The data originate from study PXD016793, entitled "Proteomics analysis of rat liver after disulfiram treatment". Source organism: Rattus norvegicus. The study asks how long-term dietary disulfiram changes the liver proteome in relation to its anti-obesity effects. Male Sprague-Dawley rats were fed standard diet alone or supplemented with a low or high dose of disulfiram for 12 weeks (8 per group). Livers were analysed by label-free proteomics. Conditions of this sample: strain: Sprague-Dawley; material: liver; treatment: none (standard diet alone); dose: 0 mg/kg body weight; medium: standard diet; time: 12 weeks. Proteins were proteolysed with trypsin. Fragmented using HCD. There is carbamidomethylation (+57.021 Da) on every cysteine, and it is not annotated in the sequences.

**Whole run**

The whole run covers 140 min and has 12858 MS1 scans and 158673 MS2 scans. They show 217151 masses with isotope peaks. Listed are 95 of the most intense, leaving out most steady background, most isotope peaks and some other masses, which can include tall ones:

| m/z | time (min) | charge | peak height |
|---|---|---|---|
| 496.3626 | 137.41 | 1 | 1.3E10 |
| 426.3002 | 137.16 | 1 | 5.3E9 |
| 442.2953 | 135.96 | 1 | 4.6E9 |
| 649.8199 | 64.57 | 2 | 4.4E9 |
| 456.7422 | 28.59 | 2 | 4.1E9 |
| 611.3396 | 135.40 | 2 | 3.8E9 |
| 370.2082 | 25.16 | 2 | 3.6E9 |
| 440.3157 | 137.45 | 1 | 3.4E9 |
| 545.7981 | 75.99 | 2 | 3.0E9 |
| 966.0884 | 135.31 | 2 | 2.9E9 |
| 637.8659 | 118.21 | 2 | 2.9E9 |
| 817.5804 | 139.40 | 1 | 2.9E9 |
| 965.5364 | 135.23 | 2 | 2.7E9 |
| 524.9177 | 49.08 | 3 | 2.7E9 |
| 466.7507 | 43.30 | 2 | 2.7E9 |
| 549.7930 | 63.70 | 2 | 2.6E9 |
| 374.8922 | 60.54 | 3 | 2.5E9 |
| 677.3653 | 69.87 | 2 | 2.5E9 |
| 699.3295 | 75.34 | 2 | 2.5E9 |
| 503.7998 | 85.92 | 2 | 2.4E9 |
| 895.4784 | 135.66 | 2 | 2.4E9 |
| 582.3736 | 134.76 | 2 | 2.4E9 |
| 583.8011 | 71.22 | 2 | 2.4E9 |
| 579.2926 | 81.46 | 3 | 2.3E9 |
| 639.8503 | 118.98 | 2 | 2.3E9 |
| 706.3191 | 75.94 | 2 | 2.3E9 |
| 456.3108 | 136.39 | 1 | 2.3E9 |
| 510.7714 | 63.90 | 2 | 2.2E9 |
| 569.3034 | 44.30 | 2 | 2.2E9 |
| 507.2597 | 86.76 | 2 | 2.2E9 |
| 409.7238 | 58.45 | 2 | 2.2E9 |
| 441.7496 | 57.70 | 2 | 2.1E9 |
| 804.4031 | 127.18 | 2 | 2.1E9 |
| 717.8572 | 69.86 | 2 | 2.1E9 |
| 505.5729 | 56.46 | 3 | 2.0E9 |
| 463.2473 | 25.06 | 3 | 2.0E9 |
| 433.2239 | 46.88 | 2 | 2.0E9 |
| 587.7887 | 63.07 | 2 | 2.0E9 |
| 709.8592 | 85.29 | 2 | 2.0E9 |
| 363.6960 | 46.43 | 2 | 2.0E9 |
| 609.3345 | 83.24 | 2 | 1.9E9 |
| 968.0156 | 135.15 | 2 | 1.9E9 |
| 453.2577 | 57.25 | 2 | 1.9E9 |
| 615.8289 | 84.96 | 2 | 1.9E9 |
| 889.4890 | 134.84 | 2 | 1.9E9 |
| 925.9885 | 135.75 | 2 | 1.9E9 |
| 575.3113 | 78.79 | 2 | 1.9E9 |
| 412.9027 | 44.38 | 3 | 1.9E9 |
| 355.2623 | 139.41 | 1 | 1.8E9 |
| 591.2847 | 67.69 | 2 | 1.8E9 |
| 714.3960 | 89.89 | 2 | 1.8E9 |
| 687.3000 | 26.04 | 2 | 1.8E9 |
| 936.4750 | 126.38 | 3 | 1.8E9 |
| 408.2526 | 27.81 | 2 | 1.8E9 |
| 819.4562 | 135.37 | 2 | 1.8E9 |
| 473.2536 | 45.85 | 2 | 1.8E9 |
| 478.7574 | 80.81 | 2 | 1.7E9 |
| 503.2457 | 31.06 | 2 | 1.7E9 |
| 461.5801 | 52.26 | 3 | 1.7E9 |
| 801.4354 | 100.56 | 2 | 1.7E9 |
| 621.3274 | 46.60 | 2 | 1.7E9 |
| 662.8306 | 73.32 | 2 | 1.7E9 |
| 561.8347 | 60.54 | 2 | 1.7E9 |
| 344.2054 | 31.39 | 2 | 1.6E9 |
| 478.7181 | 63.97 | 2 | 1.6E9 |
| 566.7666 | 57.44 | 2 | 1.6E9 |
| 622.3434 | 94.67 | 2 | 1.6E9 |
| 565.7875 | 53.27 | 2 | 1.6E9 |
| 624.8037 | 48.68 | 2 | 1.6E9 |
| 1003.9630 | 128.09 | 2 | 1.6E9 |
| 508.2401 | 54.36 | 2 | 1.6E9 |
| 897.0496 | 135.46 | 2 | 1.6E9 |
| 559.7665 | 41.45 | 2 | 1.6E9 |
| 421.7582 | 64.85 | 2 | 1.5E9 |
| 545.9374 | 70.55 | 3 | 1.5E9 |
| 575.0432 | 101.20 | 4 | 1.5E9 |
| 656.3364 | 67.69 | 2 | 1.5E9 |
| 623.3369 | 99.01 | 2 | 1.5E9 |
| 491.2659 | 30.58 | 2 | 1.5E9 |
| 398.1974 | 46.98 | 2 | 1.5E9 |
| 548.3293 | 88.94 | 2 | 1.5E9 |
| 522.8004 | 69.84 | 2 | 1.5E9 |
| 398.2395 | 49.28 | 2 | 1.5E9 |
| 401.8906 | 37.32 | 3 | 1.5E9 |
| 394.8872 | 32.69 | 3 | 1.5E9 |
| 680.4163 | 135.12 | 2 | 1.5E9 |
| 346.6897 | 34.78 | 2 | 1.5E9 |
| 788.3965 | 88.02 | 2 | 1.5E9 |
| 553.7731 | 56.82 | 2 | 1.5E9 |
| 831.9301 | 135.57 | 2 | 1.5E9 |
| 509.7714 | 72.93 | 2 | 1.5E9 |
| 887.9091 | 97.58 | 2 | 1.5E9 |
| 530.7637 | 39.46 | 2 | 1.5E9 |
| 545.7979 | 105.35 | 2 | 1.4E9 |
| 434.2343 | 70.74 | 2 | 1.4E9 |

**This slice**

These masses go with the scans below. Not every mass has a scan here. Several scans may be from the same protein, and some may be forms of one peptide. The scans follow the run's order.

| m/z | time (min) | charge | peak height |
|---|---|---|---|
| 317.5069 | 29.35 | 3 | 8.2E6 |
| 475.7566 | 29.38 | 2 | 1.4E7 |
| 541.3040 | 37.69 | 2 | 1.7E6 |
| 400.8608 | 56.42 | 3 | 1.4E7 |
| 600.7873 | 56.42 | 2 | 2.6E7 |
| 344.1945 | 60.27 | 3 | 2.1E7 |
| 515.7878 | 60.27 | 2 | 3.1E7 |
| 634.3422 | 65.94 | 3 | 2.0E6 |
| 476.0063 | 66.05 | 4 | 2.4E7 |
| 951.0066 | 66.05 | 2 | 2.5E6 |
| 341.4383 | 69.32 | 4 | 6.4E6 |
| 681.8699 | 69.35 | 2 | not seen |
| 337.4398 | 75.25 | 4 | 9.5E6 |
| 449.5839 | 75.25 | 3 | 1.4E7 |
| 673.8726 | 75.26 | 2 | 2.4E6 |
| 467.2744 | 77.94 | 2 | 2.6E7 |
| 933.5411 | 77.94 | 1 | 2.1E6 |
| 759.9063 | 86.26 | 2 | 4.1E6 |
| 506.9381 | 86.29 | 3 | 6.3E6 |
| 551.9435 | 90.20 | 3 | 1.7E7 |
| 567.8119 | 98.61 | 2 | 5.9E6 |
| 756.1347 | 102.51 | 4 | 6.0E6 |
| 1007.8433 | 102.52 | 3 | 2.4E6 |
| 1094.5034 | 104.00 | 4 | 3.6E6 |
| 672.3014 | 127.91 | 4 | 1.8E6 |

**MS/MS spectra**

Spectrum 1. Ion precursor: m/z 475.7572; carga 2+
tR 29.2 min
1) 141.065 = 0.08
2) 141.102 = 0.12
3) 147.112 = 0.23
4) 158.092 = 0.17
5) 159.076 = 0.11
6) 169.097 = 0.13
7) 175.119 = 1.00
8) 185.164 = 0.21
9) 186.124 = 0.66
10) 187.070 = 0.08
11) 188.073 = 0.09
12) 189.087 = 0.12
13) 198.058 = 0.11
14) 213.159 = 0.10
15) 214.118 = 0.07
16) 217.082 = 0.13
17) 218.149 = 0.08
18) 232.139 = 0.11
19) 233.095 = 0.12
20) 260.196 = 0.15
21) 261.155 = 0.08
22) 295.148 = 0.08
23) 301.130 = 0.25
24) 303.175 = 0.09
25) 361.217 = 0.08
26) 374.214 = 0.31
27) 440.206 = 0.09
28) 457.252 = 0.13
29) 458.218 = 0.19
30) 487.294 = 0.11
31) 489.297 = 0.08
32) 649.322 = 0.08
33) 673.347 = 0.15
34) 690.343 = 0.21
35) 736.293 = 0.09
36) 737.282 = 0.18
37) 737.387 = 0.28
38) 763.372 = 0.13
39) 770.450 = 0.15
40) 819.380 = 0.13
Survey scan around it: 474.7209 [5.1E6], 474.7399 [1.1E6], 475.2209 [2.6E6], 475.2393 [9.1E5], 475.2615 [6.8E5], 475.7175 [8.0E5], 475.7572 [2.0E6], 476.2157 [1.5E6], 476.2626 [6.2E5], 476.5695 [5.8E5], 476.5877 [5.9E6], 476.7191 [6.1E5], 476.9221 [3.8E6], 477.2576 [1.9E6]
Interpretation: NVPENLHK
Match confidence: 85%
From: Endoribonuclease LACTB2 (Lactb2, Q561R9)
Fragment annotation: 186.124 is a2; 737.387 is y6; 147.112 is y1; 440.206 is b4; 649.322 is b6-H2O; 214.118 is b2

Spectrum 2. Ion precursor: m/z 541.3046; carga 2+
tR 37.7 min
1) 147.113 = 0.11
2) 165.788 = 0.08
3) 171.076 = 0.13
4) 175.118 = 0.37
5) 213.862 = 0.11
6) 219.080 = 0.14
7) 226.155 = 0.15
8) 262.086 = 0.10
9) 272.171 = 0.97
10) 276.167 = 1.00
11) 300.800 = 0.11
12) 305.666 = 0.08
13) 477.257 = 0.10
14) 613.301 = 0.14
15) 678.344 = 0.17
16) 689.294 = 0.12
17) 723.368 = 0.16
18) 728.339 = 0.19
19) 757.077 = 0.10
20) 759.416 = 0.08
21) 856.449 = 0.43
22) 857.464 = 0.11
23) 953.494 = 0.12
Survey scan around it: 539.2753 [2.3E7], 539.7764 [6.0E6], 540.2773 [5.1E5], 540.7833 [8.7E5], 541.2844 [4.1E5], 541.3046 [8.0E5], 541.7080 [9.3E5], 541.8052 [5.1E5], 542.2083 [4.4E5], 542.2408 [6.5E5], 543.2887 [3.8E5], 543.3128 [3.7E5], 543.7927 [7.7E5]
Interpretation: no peptide assigned

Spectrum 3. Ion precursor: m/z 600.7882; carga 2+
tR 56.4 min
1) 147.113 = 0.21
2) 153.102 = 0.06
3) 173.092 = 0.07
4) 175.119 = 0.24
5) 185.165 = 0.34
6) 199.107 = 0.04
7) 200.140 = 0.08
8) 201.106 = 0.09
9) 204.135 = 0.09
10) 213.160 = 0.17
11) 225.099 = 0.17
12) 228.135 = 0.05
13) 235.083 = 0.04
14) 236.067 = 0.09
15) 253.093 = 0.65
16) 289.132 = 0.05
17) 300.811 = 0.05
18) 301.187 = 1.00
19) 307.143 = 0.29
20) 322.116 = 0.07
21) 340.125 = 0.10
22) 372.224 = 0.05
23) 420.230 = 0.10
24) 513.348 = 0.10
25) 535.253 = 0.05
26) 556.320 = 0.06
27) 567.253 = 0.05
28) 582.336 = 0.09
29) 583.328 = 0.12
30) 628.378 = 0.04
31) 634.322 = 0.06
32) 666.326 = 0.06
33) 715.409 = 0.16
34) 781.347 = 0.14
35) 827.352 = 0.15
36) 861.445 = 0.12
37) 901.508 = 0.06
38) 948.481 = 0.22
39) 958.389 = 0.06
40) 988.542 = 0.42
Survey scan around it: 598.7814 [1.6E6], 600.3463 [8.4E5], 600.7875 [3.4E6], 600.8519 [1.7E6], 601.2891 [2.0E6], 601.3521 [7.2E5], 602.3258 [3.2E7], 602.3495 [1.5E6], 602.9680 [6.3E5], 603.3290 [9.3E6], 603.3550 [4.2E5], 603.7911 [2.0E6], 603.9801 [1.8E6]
Interpretation: DHSGGIVDICK
Match confidence: 99%
From: Endoribonuclease LACTB2 (Lactb2, Q561R9)
Fragment annotation: 253.093 is b2; 307.143 is y2; 948.481 is y9; 147.113 is y1; 225.099 is a2; 781.347 is b8; 861.445 is y8; 340.125 is b3; 420.230 is y3; 322.116 is b3-H2O; 634.322 is y5; 666.326 is b7; 535.253 is y4; 567.253 is b6; 289.132 is y2-H2O; 228.135 is internal-GGI; 235.083 is b2-H2O
Likely co-fragmented peptide: LVSSVSDLPKR, charge 2, m/z 600.85; its peaks: 175.119 is y1; 213.160 is b2; 513.348 is y4; 628.378 is y5; 715.409 is y6; 901.508 is y8; 988.542 is y9

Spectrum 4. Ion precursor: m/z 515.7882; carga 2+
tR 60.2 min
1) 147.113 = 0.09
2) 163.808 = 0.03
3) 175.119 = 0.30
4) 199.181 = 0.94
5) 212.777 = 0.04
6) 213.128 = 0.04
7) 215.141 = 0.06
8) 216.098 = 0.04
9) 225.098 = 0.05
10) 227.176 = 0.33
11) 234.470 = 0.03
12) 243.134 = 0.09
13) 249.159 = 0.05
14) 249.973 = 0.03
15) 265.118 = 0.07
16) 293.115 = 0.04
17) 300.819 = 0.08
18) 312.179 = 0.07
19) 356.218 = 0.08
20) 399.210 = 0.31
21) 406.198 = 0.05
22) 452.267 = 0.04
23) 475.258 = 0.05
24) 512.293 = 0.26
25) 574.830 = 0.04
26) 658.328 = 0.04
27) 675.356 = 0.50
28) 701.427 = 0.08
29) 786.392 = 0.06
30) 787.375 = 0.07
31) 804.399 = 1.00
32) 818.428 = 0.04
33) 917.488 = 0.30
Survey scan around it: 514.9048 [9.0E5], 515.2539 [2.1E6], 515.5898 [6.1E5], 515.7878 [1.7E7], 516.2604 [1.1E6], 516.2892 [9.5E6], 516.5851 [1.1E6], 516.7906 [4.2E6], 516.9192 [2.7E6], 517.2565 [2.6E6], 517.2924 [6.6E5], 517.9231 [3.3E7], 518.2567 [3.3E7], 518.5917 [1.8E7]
Interpretation: ILEYISHR
Match confidence: 99%
From: Endoribonuclease LACTB2 (Lactb2, Q561R9)
Fragment annotation: 804.399 is y6; 199.181 is a2; 675.356 is y5; 227.176 is b2; 399.210 is y3; 175.119 is y1; 917.488 is y7; 512.293 is y4; 243.134 is internal-LE; 356.218 is b3; 787.375 is y6-NH3; 312.179 is y2; 265.118 is internal-EY-CO; 786.392 is y6-H2O; 215.141 is internal-LE-CO; 225.098 is internal-SH; 406.198 is internal-LEY; 658.328 is y5-NH3; 293.115 is internal-EY

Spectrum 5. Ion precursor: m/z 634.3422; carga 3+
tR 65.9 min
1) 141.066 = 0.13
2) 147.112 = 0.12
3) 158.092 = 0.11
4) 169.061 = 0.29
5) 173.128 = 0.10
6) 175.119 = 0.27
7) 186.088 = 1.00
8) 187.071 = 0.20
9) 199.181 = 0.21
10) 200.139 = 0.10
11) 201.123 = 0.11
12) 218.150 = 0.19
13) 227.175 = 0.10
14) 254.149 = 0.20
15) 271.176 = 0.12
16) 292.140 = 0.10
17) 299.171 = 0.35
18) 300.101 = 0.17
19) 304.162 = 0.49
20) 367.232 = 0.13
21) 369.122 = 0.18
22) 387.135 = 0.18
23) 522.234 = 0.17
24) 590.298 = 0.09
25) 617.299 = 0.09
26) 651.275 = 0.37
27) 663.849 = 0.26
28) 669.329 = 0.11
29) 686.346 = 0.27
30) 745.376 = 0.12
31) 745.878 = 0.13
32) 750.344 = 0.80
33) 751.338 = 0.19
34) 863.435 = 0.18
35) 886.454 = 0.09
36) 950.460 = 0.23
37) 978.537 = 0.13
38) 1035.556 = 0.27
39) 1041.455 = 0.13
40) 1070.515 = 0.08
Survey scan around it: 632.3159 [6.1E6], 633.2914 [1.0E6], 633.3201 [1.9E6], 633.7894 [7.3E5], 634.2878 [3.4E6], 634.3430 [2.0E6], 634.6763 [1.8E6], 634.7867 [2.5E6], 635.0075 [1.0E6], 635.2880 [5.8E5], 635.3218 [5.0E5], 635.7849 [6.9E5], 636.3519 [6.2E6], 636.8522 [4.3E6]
Interpretation: ANIIYPGHGPVIHNAEAK
Match confidence: 99%
From: Endoribonuclease LACTB2 (Lactb2, Q561R9)
Fragment annotation: 186.088 is b2; 299.171 is b3; 169.061 is b2-NH3; 1035.556 is y10; 663.849 is y13++; 254.149 is internal-GPV; 218.150 is y2; 978.537 is y9; 367.232 is internal-GPVI; 745.878 is y14++ M+1; 147.112 is y1; 271.176 is a3; 745.376 is y14++; 158.092 is a2; 669.329 is y6; 201.123 is y2-NH3; 200.139 is y2-H2O; 292.140 is internal-PGH
Likely co-fragmented peptide: EGMSIVEAM[Oxidation]ER, charge 2, m/z 634.29; its peaks: 175.119 is y1; 187.071 is b2; 304.162 is y2; 522.234 is y4; 617.299 is b6; 651.275 is y5; 750.344 is y6; 863.435 is y7; 950.460 is y8

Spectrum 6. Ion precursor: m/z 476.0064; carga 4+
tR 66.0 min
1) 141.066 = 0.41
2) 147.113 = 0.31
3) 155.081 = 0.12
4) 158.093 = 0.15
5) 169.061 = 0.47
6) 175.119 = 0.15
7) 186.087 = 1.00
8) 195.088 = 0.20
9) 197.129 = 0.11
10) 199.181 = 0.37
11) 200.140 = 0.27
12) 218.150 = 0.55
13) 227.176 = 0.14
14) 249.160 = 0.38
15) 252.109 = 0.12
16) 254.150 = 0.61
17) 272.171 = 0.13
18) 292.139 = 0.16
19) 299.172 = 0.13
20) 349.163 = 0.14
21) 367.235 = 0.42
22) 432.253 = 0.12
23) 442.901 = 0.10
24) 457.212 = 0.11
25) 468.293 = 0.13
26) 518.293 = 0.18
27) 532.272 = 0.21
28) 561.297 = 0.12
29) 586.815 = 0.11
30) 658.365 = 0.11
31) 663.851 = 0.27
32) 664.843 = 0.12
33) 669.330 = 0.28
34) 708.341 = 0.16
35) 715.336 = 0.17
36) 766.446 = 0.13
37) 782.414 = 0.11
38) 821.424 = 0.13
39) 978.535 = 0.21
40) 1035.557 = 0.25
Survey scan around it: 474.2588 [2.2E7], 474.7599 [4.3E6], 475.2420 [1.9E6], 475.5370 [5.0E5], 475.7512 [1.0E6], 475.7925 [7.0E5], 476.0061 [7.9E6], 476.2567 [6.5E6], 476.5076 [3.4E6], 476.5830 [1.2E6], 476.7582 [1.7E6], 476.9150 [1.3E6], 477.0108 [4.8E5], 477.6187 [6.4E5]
The same neutral mass as scan 5, in a different charge state and at about the same time. Recurring here: that scan's b2, b3, y1, y2, y6, y9, y10 and y13++.
Interpretation: ANIIYPGHGPVIHNAEAK
Match confidence: 99%
From: Endoribonuclease LACTB2 (Lactb2, Q561R9)
Fragment annotation: 186.087 is b2; 254.150 is internal-GPV; 218.150 is y2; 169.061 is b2-NH3; 367.235 is internal-GPVI; 199.181 is internal-II-CO; 147.113 is y1; 669.330 is y6; 200.140 is y2-H2O; 663.851 is y13++; 1035.557 is y10; 978.535 is y9; 532.272 is y5; 195.088 is internal-GH; 292.139 is internal-PGH; 158.093 is a2; 227.176 is internal-II; 349.163 is internal-PGHG; 299.172 is b3; 252.109 is internal-HN; 155.081 is internal-PG; 782.414 is y7; 586.815 is y11++; 197.129 is internal-PV; 442.901 is y13+++

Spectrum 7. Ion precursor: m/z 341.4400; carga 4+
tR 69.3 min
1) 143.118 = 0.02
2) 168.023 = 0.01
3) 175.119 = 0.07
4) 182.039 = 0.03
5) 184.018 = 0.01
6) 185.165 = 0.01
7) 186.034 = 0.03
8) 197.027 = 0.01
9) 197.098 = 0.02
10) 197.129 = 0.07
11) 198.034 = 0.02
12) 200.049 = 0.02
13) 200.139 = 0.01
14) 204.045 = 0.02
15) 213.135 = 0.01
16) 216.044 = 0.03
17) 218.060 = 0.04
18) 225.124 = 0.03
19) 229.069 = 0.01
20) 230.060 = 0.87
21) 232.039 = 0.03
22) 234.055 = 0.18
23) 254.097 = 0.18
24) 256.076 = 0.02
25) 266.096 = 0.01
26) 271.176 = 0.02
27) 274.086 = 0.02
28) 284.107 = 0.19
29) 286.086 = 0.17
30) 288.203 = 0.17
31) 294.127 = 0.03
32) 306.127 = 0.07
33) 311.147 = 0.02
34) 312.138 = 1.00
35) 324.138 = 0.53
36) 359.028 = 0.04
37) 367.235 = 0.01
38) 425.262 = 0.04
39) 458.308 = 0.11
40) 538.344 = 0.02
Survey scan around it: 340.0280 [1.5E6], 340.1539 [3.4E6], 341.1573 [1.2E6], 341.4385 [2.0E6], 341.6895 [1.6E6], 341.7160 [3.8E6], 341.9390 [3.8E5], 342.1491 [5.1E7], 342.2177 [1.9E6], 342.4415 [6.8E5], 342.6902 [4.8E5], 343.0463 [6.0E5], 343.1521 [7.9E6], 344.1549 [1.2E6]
Interpretation: M[Oxidation]AEHNLLLHLR
Match confidence: 90%
From: Endoribonuclease LACTB2 (Lactb2, Q561R9)
Fragment annotation: 288.203 is y2; 175.119 is y1; 425.262 is y3; 538.344 is y4; 271.176 is y2-NH3; 213.135 is y3++

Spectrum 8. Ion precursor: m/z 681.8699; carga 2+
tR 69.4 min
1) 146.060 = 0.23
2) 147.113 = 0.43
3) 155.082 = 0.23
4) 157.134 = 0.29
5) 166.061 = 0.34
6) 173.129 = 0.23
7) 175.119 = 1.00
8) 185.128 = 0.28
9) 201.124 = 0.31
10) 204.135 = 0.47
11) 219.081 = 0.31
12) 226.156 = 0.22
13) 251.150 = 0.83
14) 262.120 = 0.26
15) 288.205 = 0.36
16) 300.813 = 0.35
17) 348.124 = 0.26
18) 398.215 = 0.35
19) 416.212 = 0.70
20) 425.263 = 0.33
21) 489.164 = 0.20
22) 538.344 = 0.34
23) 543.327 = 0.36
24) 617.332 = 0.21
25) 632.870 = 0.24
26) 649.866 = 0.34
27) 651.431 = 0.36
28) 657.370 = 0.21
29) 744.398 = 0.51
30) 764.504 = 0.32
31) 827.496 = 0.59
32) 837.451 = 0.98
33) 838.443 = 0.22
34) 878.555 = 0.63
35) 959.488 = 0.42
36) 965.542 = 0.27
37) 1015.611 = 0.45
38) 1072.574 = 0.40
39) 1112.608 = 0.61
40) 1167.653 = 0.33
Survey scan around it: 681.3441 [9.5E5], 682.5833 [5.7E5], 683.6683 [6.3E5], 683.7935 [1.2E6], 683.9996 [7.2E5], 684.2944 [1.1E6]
Same neutral mass as scan 7, in a different charge state and at about the same time. The peaks in common include scan 7's y1, y2, y3 and y4.
Interpretation: M[Oxidation]AEHNLLLHLR
Match confidence: 99%
From: Endoribonuclease LACTB2 (Lactb2, Q561R9)
Fragment annotation: 175.119 is y1; 878.555 is y7; 1015.611 is y8; 651.431 is y5; 288.205 is y2; 538.344 is y4; 425.263 is y3; 764.504 is y6; 219.081 is b2; 348.124 is b3; 155.082 is b2-CH4SO

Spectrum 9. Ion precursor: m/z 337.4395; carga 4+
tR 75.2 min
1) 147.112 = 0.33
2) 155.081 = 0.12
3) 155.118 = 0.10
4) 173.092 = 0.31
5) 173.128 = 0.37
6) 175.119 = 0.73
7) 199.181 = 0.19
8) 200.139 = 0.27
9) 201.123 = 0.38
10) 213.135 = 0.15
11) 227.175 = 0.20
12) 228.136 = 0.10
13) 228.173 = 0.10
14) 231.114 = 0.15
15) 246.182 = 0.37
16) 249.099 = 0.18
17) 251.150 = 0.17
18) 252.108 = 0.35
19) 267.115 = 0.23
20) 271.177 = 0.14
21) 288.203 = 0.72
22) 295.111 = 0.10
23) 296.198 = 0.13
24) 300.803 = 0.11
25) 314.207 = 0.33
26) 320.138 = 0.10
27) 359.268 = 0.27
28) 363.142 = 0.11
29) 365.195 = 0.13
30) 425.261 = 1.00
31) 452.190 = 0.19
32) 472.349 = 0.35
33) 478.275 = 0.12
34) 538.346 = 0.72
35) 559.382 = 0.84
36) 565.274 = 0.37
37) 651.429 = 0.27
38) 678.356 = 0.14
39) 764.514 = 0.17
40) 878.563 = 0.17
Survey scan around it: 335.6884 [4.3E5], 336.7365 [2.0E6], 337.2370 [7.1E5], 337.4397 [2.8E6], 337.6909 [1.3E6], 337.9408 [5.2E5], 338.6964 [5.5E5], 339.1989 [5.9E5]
Against scan 8, this peptide measures about 16.00 Da lighter. The peaks in common include scan 8's y1, y2, y3, y4, y5, y6 and y7.
Interpretation: MAEHNLLLHLR
Match confidence: 99%
From: Endoribonuclease LACTB2 (Lactb2, Q561R9)
Fragment annotation: 425.261 is y3; 175.119 is y1; 288.203 is y2; 538.346 is y4; 651.429 is y5; 452.190 is internal-AEHN; 764.514 is y6; 878.563 is y7; 213.135 is y3++; 271.177 is y2-NH3; 365.195 is internal-HNL; 478.275 is internal-HNLL

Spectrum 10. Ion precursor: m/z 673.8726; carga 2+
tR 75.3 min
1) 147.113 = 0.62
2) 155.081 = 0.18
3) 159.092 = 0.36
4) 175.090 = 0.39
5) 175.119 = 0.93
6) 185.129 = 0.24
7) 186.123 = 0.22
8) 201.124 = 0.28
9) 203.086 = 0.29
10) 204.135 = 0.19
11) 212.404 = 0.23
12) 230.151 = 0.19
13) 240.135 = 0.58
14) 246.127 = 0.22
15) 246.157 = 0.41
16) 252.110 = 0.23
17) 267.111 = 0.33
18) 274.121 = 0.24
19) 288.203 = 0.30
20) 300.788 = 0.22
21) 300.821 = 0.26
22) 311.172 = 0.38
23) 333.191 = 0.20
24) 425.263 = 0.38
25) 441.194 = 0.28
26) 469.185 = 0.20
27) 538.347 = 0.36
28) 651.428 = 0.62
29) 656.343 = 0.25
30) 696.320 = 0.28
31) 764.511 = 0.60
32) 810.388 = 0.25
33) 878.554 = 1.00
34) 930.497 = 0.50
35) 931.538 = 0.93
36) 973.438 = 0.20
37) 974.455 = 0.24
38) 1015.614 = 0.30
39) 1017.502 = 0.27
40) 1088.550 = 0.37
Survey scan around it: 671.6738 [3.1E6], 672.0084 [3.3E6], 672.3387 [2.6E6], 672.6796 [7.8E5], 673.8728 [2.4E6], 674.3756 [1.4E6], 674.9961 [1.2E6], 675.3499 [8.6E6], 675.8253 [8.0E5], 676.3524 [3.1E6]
Same neutral mass as scan 9, in a different charge state and at about the same time. The peaks in common include that scan's y1, y2, y3, y4, y5, y6 and y7.
Interpretation: MAEHNLLLHLR
Match confidence: 99%
From: Endoribonuclease LACTB2 (Lactb2, Q561R9)
Fragment annotation: 878.554 is y7; 175.119 is y1; 651.428 is y5; 764.511 is y6; 175.090 is a2; 425.263 is y3; 538.347 is y4; 1015.614 is y8; 288.203 is y2; 203.086 is b2; 696.320 is b6; 441.194 is a4; 469.185 is b4

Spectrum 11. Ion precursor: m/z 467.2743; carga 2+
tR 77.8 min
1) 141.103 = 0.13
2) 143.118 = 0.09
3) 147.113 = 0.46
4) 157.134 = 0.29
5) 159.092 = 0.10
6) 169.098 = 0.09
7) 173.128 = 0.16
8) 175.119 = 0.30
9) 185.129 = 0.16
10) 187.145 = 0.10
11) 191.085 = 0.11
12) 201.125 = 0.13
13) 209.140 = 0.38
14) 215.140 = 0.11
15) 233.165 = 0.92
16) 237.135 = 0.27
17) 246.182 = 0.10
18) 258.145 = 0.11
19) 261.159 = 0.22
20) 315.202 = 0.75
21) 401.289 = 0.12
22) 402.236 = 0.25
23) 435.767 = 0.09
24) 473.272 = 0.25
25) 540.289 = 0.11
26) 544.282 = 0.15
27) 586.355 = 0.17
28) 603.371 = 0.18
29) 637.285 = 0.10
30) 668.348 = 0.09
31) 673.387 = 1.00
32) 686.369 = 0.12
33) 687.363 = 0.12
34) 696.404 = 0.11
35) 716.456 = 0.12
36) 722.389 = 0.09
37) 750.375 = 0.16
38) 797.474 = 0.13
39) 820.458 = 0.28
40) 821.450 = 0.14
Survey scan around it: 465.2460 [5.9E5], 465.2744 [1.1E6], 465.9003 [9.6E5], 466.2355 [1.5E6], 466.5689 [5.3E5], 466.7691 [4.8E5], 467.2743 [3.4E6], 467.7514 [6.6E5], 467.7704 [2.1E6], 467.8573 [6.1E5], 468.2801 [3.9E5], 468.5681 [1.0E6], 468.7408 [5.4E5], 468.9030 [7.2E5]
Interpretation: IFSIASPAK
Match confidence: 99%
From: Endoribonuclease LACTB2 (Lactb2, Q561R9)
Fragment annotation: 673.387 is y7; 233.165 is a2; 315.202 is y3; 147.113 is y1; 157.134 is internal-IA-CO; 820.458 is y8; 402.236 is y4; 473.272 is y5; 261.159 is b2; 586.355 is y6; 185.129 is internal-IA; 201.125 is y2-NH3; 141.103 is internal-PA-CO; 169.098 is internal-PA

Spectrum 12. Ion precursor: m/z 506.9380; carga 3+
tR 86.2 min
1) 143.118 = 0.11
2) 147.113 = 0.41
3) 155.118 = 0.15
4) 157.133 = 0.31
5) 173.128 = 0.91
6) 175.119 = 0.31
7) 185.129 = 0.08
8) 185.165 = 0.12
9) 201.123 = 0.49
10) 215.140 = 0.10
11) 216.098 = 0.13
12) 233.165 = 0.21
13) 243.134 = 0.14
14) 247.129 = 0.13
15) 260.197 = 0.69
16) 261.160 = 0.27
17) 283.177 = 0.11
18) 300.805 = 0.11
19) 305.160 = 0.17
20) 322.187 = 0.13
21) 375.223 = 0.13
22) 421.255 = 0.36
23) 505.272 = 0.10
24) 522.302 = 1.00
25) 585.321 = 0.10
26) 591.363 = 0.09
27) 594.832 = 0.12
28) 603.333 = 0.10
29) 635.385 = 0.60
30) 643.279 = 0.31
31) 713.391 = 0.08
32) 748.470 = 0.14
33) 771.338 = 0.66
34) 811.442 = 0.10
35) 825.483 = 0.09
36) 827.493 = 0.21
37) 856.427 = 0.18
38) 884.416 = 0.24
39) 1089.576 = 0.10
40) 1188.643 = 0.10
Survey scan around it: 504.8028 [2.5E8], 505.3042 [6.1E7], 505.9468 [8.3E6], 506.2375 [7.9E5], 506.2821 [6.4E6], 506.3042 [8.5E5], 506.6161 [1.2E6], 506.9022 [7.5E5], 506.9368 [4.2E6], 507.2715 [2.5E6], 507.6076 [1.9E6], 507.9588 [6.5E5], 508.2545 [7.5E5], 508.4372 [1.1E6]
Interpretation: NNREEQIITVFR
Match confidence: 99%
From: Endoribonuclease LACTB2 (Lactb2, Q561R9)
Fragment annotation: 522.302 is y4; 173.128 is internal-TV-CO; 771.338 is b6; 635.385 is y5; 201.123 is internal-TV; 421.255 is y3; 643.279 is b5; 175.119 is y1; 884.416 is b7; 856.427 is a7; 305.160 is y2-NH3; 748.470 is y6; 322.187 is y2; 505.272 is y4-NH3; 215.140 is internal-IT

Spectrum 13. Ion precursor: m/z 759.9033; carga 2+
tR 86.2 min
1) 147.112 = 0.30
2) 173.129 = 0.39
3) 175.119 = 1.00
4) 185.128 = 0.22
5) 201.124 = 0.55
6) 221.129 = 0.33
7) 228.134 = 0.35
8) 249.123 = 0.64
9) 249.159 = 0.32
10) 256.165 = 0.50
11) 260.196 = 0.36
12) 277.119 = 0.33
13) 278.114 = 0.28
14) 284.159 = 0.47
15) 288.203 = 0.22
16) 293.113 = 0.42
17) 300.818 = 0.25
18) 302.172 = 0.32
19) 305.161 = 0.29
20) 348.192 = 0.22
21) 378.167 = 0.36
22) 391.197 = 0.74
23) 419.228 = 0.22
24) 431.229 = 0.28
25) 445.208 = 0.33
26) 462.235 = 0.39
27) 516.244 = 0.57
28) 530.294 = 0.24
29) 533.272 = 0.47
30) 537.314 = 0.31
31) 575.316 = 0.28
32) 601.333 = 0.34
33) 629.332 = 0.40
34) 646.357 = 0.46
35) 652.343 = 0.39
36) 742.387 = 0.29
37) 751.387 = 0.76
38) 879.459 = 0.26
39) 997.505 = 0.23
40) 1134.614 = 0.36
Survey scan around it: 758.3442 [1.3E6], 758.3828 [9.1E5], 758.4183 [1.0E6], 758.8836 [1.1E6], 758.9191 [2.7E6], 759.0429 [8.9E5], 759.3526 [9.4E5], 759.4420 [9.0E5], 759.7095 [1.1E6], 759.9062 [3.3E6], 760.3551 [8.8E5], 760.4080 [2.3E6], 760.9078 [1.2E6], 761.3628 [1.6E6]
Interpretation: NNREEQIITVFR
Match confidence: 90%
From: Endoribonuclease LACTB2 (Lactb2, Q561R9)
Fragment annotation: 175.119 is y1; 751.387 is precursor-NH3++; 1134.614 is y9; 305.161 is y2-NH3; 997.505 is b8

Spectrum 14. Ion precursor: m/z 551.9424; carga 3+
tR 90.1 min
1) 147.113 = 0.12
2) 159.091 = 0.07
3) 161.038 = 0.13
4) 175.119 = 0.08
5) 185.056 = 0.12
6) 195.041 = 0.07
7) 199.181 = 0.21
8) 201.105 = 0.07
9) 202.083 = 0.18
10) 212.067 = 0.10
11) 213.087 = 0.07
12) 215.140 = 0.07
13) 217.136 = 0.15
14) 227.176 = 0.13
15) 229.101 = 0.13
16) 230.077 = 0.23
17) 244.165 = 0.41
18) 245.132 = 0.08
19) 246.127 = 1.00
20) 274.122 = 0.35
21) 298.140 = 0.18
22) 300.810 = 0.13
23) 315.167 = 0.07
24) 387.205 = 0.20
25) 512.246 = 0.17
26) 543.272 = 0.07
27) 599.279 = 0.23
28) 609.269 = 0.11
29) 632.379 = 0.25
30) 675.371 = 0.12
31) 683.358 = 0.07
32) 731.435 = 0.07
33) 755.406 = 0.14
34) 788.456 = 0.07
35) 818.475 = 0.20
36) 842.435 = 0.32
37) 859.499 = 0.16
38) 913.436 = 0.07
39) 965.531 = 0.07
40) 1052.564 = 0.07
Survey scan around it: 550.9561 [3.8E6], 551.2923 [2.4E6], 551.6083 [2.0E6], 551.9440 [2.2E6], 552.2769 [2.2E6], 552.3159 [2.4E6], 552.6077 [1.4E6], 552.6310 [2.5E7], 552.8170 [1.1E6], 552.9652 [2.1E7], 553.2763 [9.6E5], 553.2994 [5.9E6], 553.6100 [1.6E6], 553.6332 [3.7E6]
Interpretation: DNLEESFSVSELRK via the M+1 peak
Match confidence: 99%
From: Endoribonuclease LACTB2 (Lactb2, Q561R9)
Fragment annotation: 632.379 is y5; 230.077 is b2; 818.475 is y7; 202.083 is a2; 147.113 is y1; 212.067 is b2-H2O; 1052.564 is y9; 965.531 is y8; 731.435 is y6; 315.167 is a3

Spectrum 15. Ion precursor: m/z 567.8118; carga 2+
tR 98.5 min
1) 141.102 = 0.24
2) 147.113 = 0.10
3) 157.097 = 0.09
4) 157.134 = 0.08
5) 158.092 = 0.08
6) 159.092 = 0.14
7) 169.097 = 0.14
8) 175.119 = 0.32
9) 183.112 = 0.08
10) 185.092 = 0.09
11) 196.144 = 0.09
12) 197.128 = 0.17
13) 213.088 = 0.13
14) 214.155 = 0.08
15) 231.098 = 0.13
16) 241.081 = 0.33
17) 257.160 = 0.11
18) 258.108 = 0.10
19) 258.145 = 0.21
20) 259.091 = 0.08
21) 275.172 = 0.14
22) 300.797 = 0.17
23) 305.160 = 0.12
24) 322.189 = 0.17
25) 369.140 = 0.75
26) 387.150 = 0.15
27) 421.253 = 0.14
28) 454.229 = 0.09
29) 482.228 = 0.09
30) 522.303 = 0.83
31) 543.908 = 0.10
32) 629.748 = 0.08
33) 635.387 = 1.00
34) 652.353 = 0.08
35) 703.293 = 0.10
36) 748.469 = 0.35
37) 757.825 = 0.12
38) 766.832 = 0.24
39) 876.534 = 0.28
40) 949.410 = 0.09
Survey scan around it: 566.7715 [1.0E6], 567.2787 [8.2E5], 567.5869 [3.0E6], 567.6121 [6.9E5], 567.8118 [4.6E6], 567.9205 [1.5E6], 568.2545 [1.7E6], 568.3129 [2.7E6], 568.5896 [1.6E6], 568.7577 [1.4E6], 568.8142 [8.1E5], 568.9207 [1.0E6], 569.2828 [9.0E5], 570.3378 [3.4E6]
Compared with scan 12, this peptide measures about 384.18 Da lighter. Shared peaks include that scan's y1, y2, y3, y4, y5 and y6. Moved by the same mass: that scan's b5 to 259.091 (b2 here), b6 to 387.150 (b3 here).
Interpretation: EEQIITVFR
Match confidence: 99%
From: Endoribonuclease LACTB2 (Lactb2, Q561R9)
Fragment annotation: 635.387 is y5; 522.303 is y4; 369.140 is b3-H2O; 748.469 is y6; 241.081 is b2-H2O; 175.119 is y1; 876.534 is y7; 322.189 is y2; 387.150 is b3; 421.253 is y3; 231.098 is a2; 305.160 is y2-NH3; 258.108 is internal-EQ; 482.228 is b4-H2O; 259.091 is b2; 158.092 is y1-NH3

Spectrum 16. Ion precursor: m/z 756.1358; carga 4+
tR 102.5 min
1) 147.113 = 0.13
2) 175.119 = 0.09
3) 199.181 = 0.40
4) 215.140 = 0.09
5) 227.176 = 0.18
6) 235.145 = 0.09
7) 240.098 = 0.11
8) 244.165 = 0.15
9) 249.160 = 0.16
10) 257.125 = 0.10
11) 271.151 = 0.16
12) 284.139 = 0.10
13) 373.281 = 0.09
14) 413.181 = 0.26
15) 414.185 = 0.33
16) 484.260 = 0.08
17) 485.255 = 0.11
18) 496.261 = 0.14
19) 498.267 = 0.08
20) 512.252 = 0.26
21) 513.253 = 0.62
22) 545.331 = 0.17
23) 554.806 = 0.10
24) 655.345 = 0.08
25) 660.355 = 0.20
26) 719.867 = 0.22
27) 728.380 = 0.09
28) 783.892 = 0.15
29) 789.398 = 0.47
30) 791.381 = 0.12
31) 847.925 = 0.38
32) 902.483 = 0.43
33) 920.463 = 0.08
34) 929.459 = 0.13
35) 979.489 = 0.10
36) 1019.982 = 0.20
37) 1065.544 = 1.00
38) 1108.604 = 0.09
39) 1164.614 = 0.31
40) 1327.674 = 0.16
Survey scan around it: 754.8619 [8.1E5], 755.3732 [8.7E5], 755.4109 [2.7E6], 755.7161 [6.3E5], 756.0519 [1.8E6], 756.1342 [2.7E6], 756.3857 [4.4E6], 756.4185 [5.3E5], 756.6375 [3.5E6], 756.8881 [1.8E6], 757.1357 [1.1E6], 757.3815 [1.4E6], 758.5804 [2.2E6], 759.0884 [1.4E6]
Interpretation: RNPQKEEIIGSGEQQYVYIEDGDLIK
Match confidence: 99%
From: Endoribonuclease LACTB2 (Lactb2, Q561R9)
Fragment annotation: 1065.544 is y9; 789.398 is y7; 902.483 is y8; 199.181 is internal-II-CO; 847.925 is b15++; 1164.614 is y10; 719.867 is b13++; 660.355 is y6; 227.176 is internal-II; 545.331 is y5; 1327.674 is y11; 271.151 is b2; 783.892 is b14++; 496.261 is b4; 929.459 is b16++; 147.113 is y1; 554.806 is b9++; 257.125 is internal-QQ; 1108.604 is b9; 373.281 is y3; 655.345 is b12++; 498.267 is b8++

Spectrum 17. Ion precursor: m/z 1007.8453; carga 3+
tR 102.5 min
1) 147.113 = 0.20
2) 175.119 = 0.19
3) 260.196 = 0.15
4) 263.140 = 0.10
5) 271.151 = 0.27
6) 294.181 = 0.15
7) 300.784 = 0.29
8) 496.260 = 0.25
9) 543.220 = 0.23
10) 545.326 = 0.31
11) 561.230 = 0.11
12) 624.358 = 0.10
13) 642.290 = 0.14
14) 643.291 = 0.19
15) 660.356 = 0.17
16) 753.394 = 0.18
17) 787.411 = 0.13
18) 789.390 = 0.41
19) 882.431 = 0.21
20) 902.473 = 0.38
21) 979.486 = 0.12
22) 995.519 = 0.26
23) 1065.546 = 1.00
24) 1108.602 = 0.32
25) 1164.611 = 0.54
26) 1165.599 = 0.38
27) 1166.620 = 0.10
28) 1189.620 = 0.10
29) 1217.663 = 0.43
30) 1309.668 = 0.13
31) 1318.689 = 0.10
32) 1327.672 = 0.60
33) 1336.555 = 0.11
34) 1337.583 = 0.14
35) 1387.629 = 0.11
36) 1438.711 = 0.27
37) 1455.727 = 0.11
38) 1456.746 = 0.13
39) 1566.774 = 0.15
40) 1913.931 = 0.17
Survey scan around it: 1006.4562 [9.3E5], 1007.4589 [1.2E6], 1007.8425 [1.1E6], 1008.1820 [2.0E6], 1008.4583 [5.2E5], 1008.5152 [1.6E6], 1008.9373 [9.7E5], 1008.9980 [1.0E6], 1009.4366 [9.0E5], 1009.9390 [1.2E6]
Same neutral mass as scan 16, in a different charge state and at about the same time. The peaks in common include that scan's y1, y5, y6, y7, y8, y9, y10 and y11.
Interpretation: RNPQKEEIIGSGEQQYVYIEDGDLIK
Match confidence: 99%
From: Endoribonuclease LACTB2 (Lactb2, Q561R9)
Fragment annotation: 1065.546 is y9; 1327.672 is y11; 1164.611 is y10; 789.390 is y7; 902.473 is y8; 1108.602 is b9; 545.326 is y5; 271.151 is b2; 1438.711 is b13; 995.519 is b8; 496.260 is b4; 882.431 is b7; 147.113 is y1; 753.394 is b6; 1913.931 is y17; 660.356 is y6; 260.196 is y2; 1566.774 is b14; 1309.668 is b12; 1455.727 is y12; 263.140 is internal-YV; 624.358 is b5

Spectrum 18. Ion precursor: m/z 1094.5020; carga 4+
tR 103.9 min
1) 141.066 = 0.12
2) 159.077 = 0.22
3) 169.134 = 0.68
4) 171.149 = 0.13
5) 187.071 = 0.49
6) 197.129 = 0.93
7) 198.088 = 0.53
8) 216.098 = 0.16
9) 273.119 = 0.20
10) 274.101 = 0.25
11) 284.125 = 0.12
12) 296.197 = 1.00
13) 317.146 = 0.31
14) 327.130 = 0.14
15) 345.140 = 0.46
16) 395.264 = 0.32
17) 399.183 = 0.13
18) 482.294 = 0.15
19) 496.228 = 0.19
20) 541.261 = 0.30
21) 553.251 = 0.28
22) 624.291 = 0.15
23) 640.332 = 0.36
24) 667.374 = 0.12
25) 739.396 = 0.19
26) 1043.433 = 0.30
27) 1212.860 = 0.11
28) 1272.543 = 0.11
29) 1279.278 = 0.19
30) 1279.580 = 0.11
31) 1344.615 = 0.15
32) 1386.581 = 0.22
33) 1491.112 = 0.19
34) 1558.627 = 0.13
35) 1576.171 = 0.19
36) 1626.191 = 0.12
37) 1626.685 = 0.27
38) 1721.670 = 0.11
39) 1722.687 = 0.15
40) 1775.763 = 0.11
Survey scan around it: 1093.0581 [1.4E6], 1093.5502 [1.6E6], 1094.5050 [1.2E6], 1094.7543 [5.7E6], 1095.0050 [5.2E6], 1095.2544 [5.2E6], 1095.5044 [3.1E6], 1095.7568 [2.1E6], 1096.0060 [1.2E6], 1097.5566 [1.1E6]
Interpretation: no peptide assigned

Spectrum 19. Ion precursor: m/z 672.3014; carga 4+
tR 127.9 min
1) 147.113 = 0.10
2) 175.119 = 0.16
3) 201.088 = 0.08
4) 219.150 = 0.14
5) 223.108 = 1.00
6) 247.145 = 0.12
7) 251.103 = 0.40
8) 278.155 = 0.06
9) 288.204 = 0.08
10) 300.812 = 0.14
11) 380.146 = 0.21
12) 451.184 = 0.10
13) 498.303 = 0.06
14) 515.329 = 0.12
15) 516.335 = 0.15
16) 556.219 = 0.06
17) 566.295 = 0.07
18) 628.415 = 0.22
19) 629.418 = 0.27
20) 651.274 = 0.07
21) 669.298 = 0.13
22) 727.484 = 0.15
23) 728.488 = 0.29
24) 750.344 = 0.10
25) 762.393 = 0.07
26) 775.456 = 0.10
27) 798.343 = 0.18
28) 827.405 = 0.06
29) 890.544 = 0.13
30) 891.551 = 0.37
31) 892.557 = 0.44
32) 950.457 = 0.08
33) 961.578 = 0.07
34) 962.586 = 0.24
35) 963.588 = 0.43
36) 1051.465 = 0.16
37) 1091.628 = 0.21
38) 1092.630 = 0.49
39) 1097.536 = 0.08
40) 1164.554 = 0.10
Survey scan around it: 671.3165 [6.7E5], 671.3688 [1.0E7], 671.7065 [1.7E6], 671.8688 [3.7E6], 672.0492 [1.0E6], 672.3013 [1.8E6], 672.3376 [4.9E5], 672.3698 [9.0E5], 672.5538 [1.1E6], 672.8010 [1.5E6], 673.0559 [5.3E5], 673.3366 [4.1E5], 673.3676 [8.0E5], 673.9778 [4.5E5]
Interpretation: unknown
Part of the spectrum fits: SYEAYVLNIIR, charge 2, m/z 670.87; its peaks: 175.119 is y1; 251.103 is b2; 288.204 is y2; 380.146 is b3; 451.184 is b4; 515.329 is y4; 628.415 is y5; 727.484 is y6; 890.544 is y7; 961.578 is y8

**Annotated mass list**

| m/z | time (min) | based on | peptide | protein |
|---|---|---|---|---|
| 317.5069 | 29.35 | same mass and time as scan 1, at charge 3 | NVPENLHK | Lactb2 |
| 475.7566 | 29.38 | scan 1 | NVPENLHK | Lactb2 |
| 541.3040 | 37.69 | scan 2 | no label | - |
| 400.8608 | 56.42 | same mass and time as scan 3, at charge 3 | DHSGGIVDICK | Lactb2 |
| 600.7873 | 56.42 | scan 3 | DHSGGIVDICK | Lactb2 |
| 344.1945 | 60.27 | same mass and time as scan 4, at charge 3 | ILEYISHR | Lactb2 |
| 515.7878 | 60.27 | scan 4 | ILEYISHR | Lactb2 |
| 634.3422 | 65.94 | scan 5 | ANIIYPGHGPVIHNAEAK | Lactb2 |
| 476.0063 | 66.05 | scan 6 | ANIIYPGHGPVIHNAEAK | Lactb2 |
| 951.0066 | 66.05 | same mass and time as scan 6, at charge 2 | ANIIYPGHGPVIHNAEAK | Lactb2 |
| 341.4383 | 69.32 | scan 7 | M[Oxidation]AEHNLLLHLR | Lactb2 |
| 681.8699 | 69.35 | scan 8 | M[Oxidation]AEHNLLLHLR | Lactb2 |
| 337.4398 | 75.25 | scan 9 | MAEHNLLLHLR | Lactb2 |
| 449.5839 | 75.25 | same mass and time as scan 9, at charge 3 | MAEHNLLLHLR | Lactb2 |
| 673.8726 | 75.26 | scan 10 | MAEHNLLLHLR | Lactb2 |
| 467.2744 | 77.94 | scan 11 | IFSIASPAK | Lactb2 |
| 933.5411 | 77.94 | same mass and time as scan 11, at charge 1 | IFSIASPAK | Lactb2 |
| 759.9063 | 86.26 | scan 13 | NNREEQIITVFR | Lactb2 |
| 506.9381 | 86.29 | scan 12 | NNREEQIITVFR | Lactb2 |
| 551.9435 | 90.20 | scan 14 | DNLEESFSVSELRK via the M+1 peak | Lactb2 |
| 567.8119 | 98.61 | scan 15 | EEQIITVFR | Lactb2 |
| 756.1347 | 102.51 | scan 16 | RNPQKEEIIGSGEQQYVYIEDGDLIK | Lactb2 |
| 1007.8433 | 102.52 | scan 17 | RNPQKEEIIGSGEQQYVYIEDGDLIK | Lactb2 |
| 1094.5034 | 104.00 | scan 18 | no label | - |
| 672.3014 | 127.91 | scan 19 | no label | - |

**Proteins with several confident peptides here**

- Scans 1, 3, 4, 5, 6, 7, 8, 9, 10, 11, 12, 13, 14, 15, 16 and 17: 10 peptides of Endoribonuclease LACTB2 (Lactb2, Q561R9). These scans cover residues 81-91, 106-131, 192-243, 248-266 and 274-282 of its 288 residues.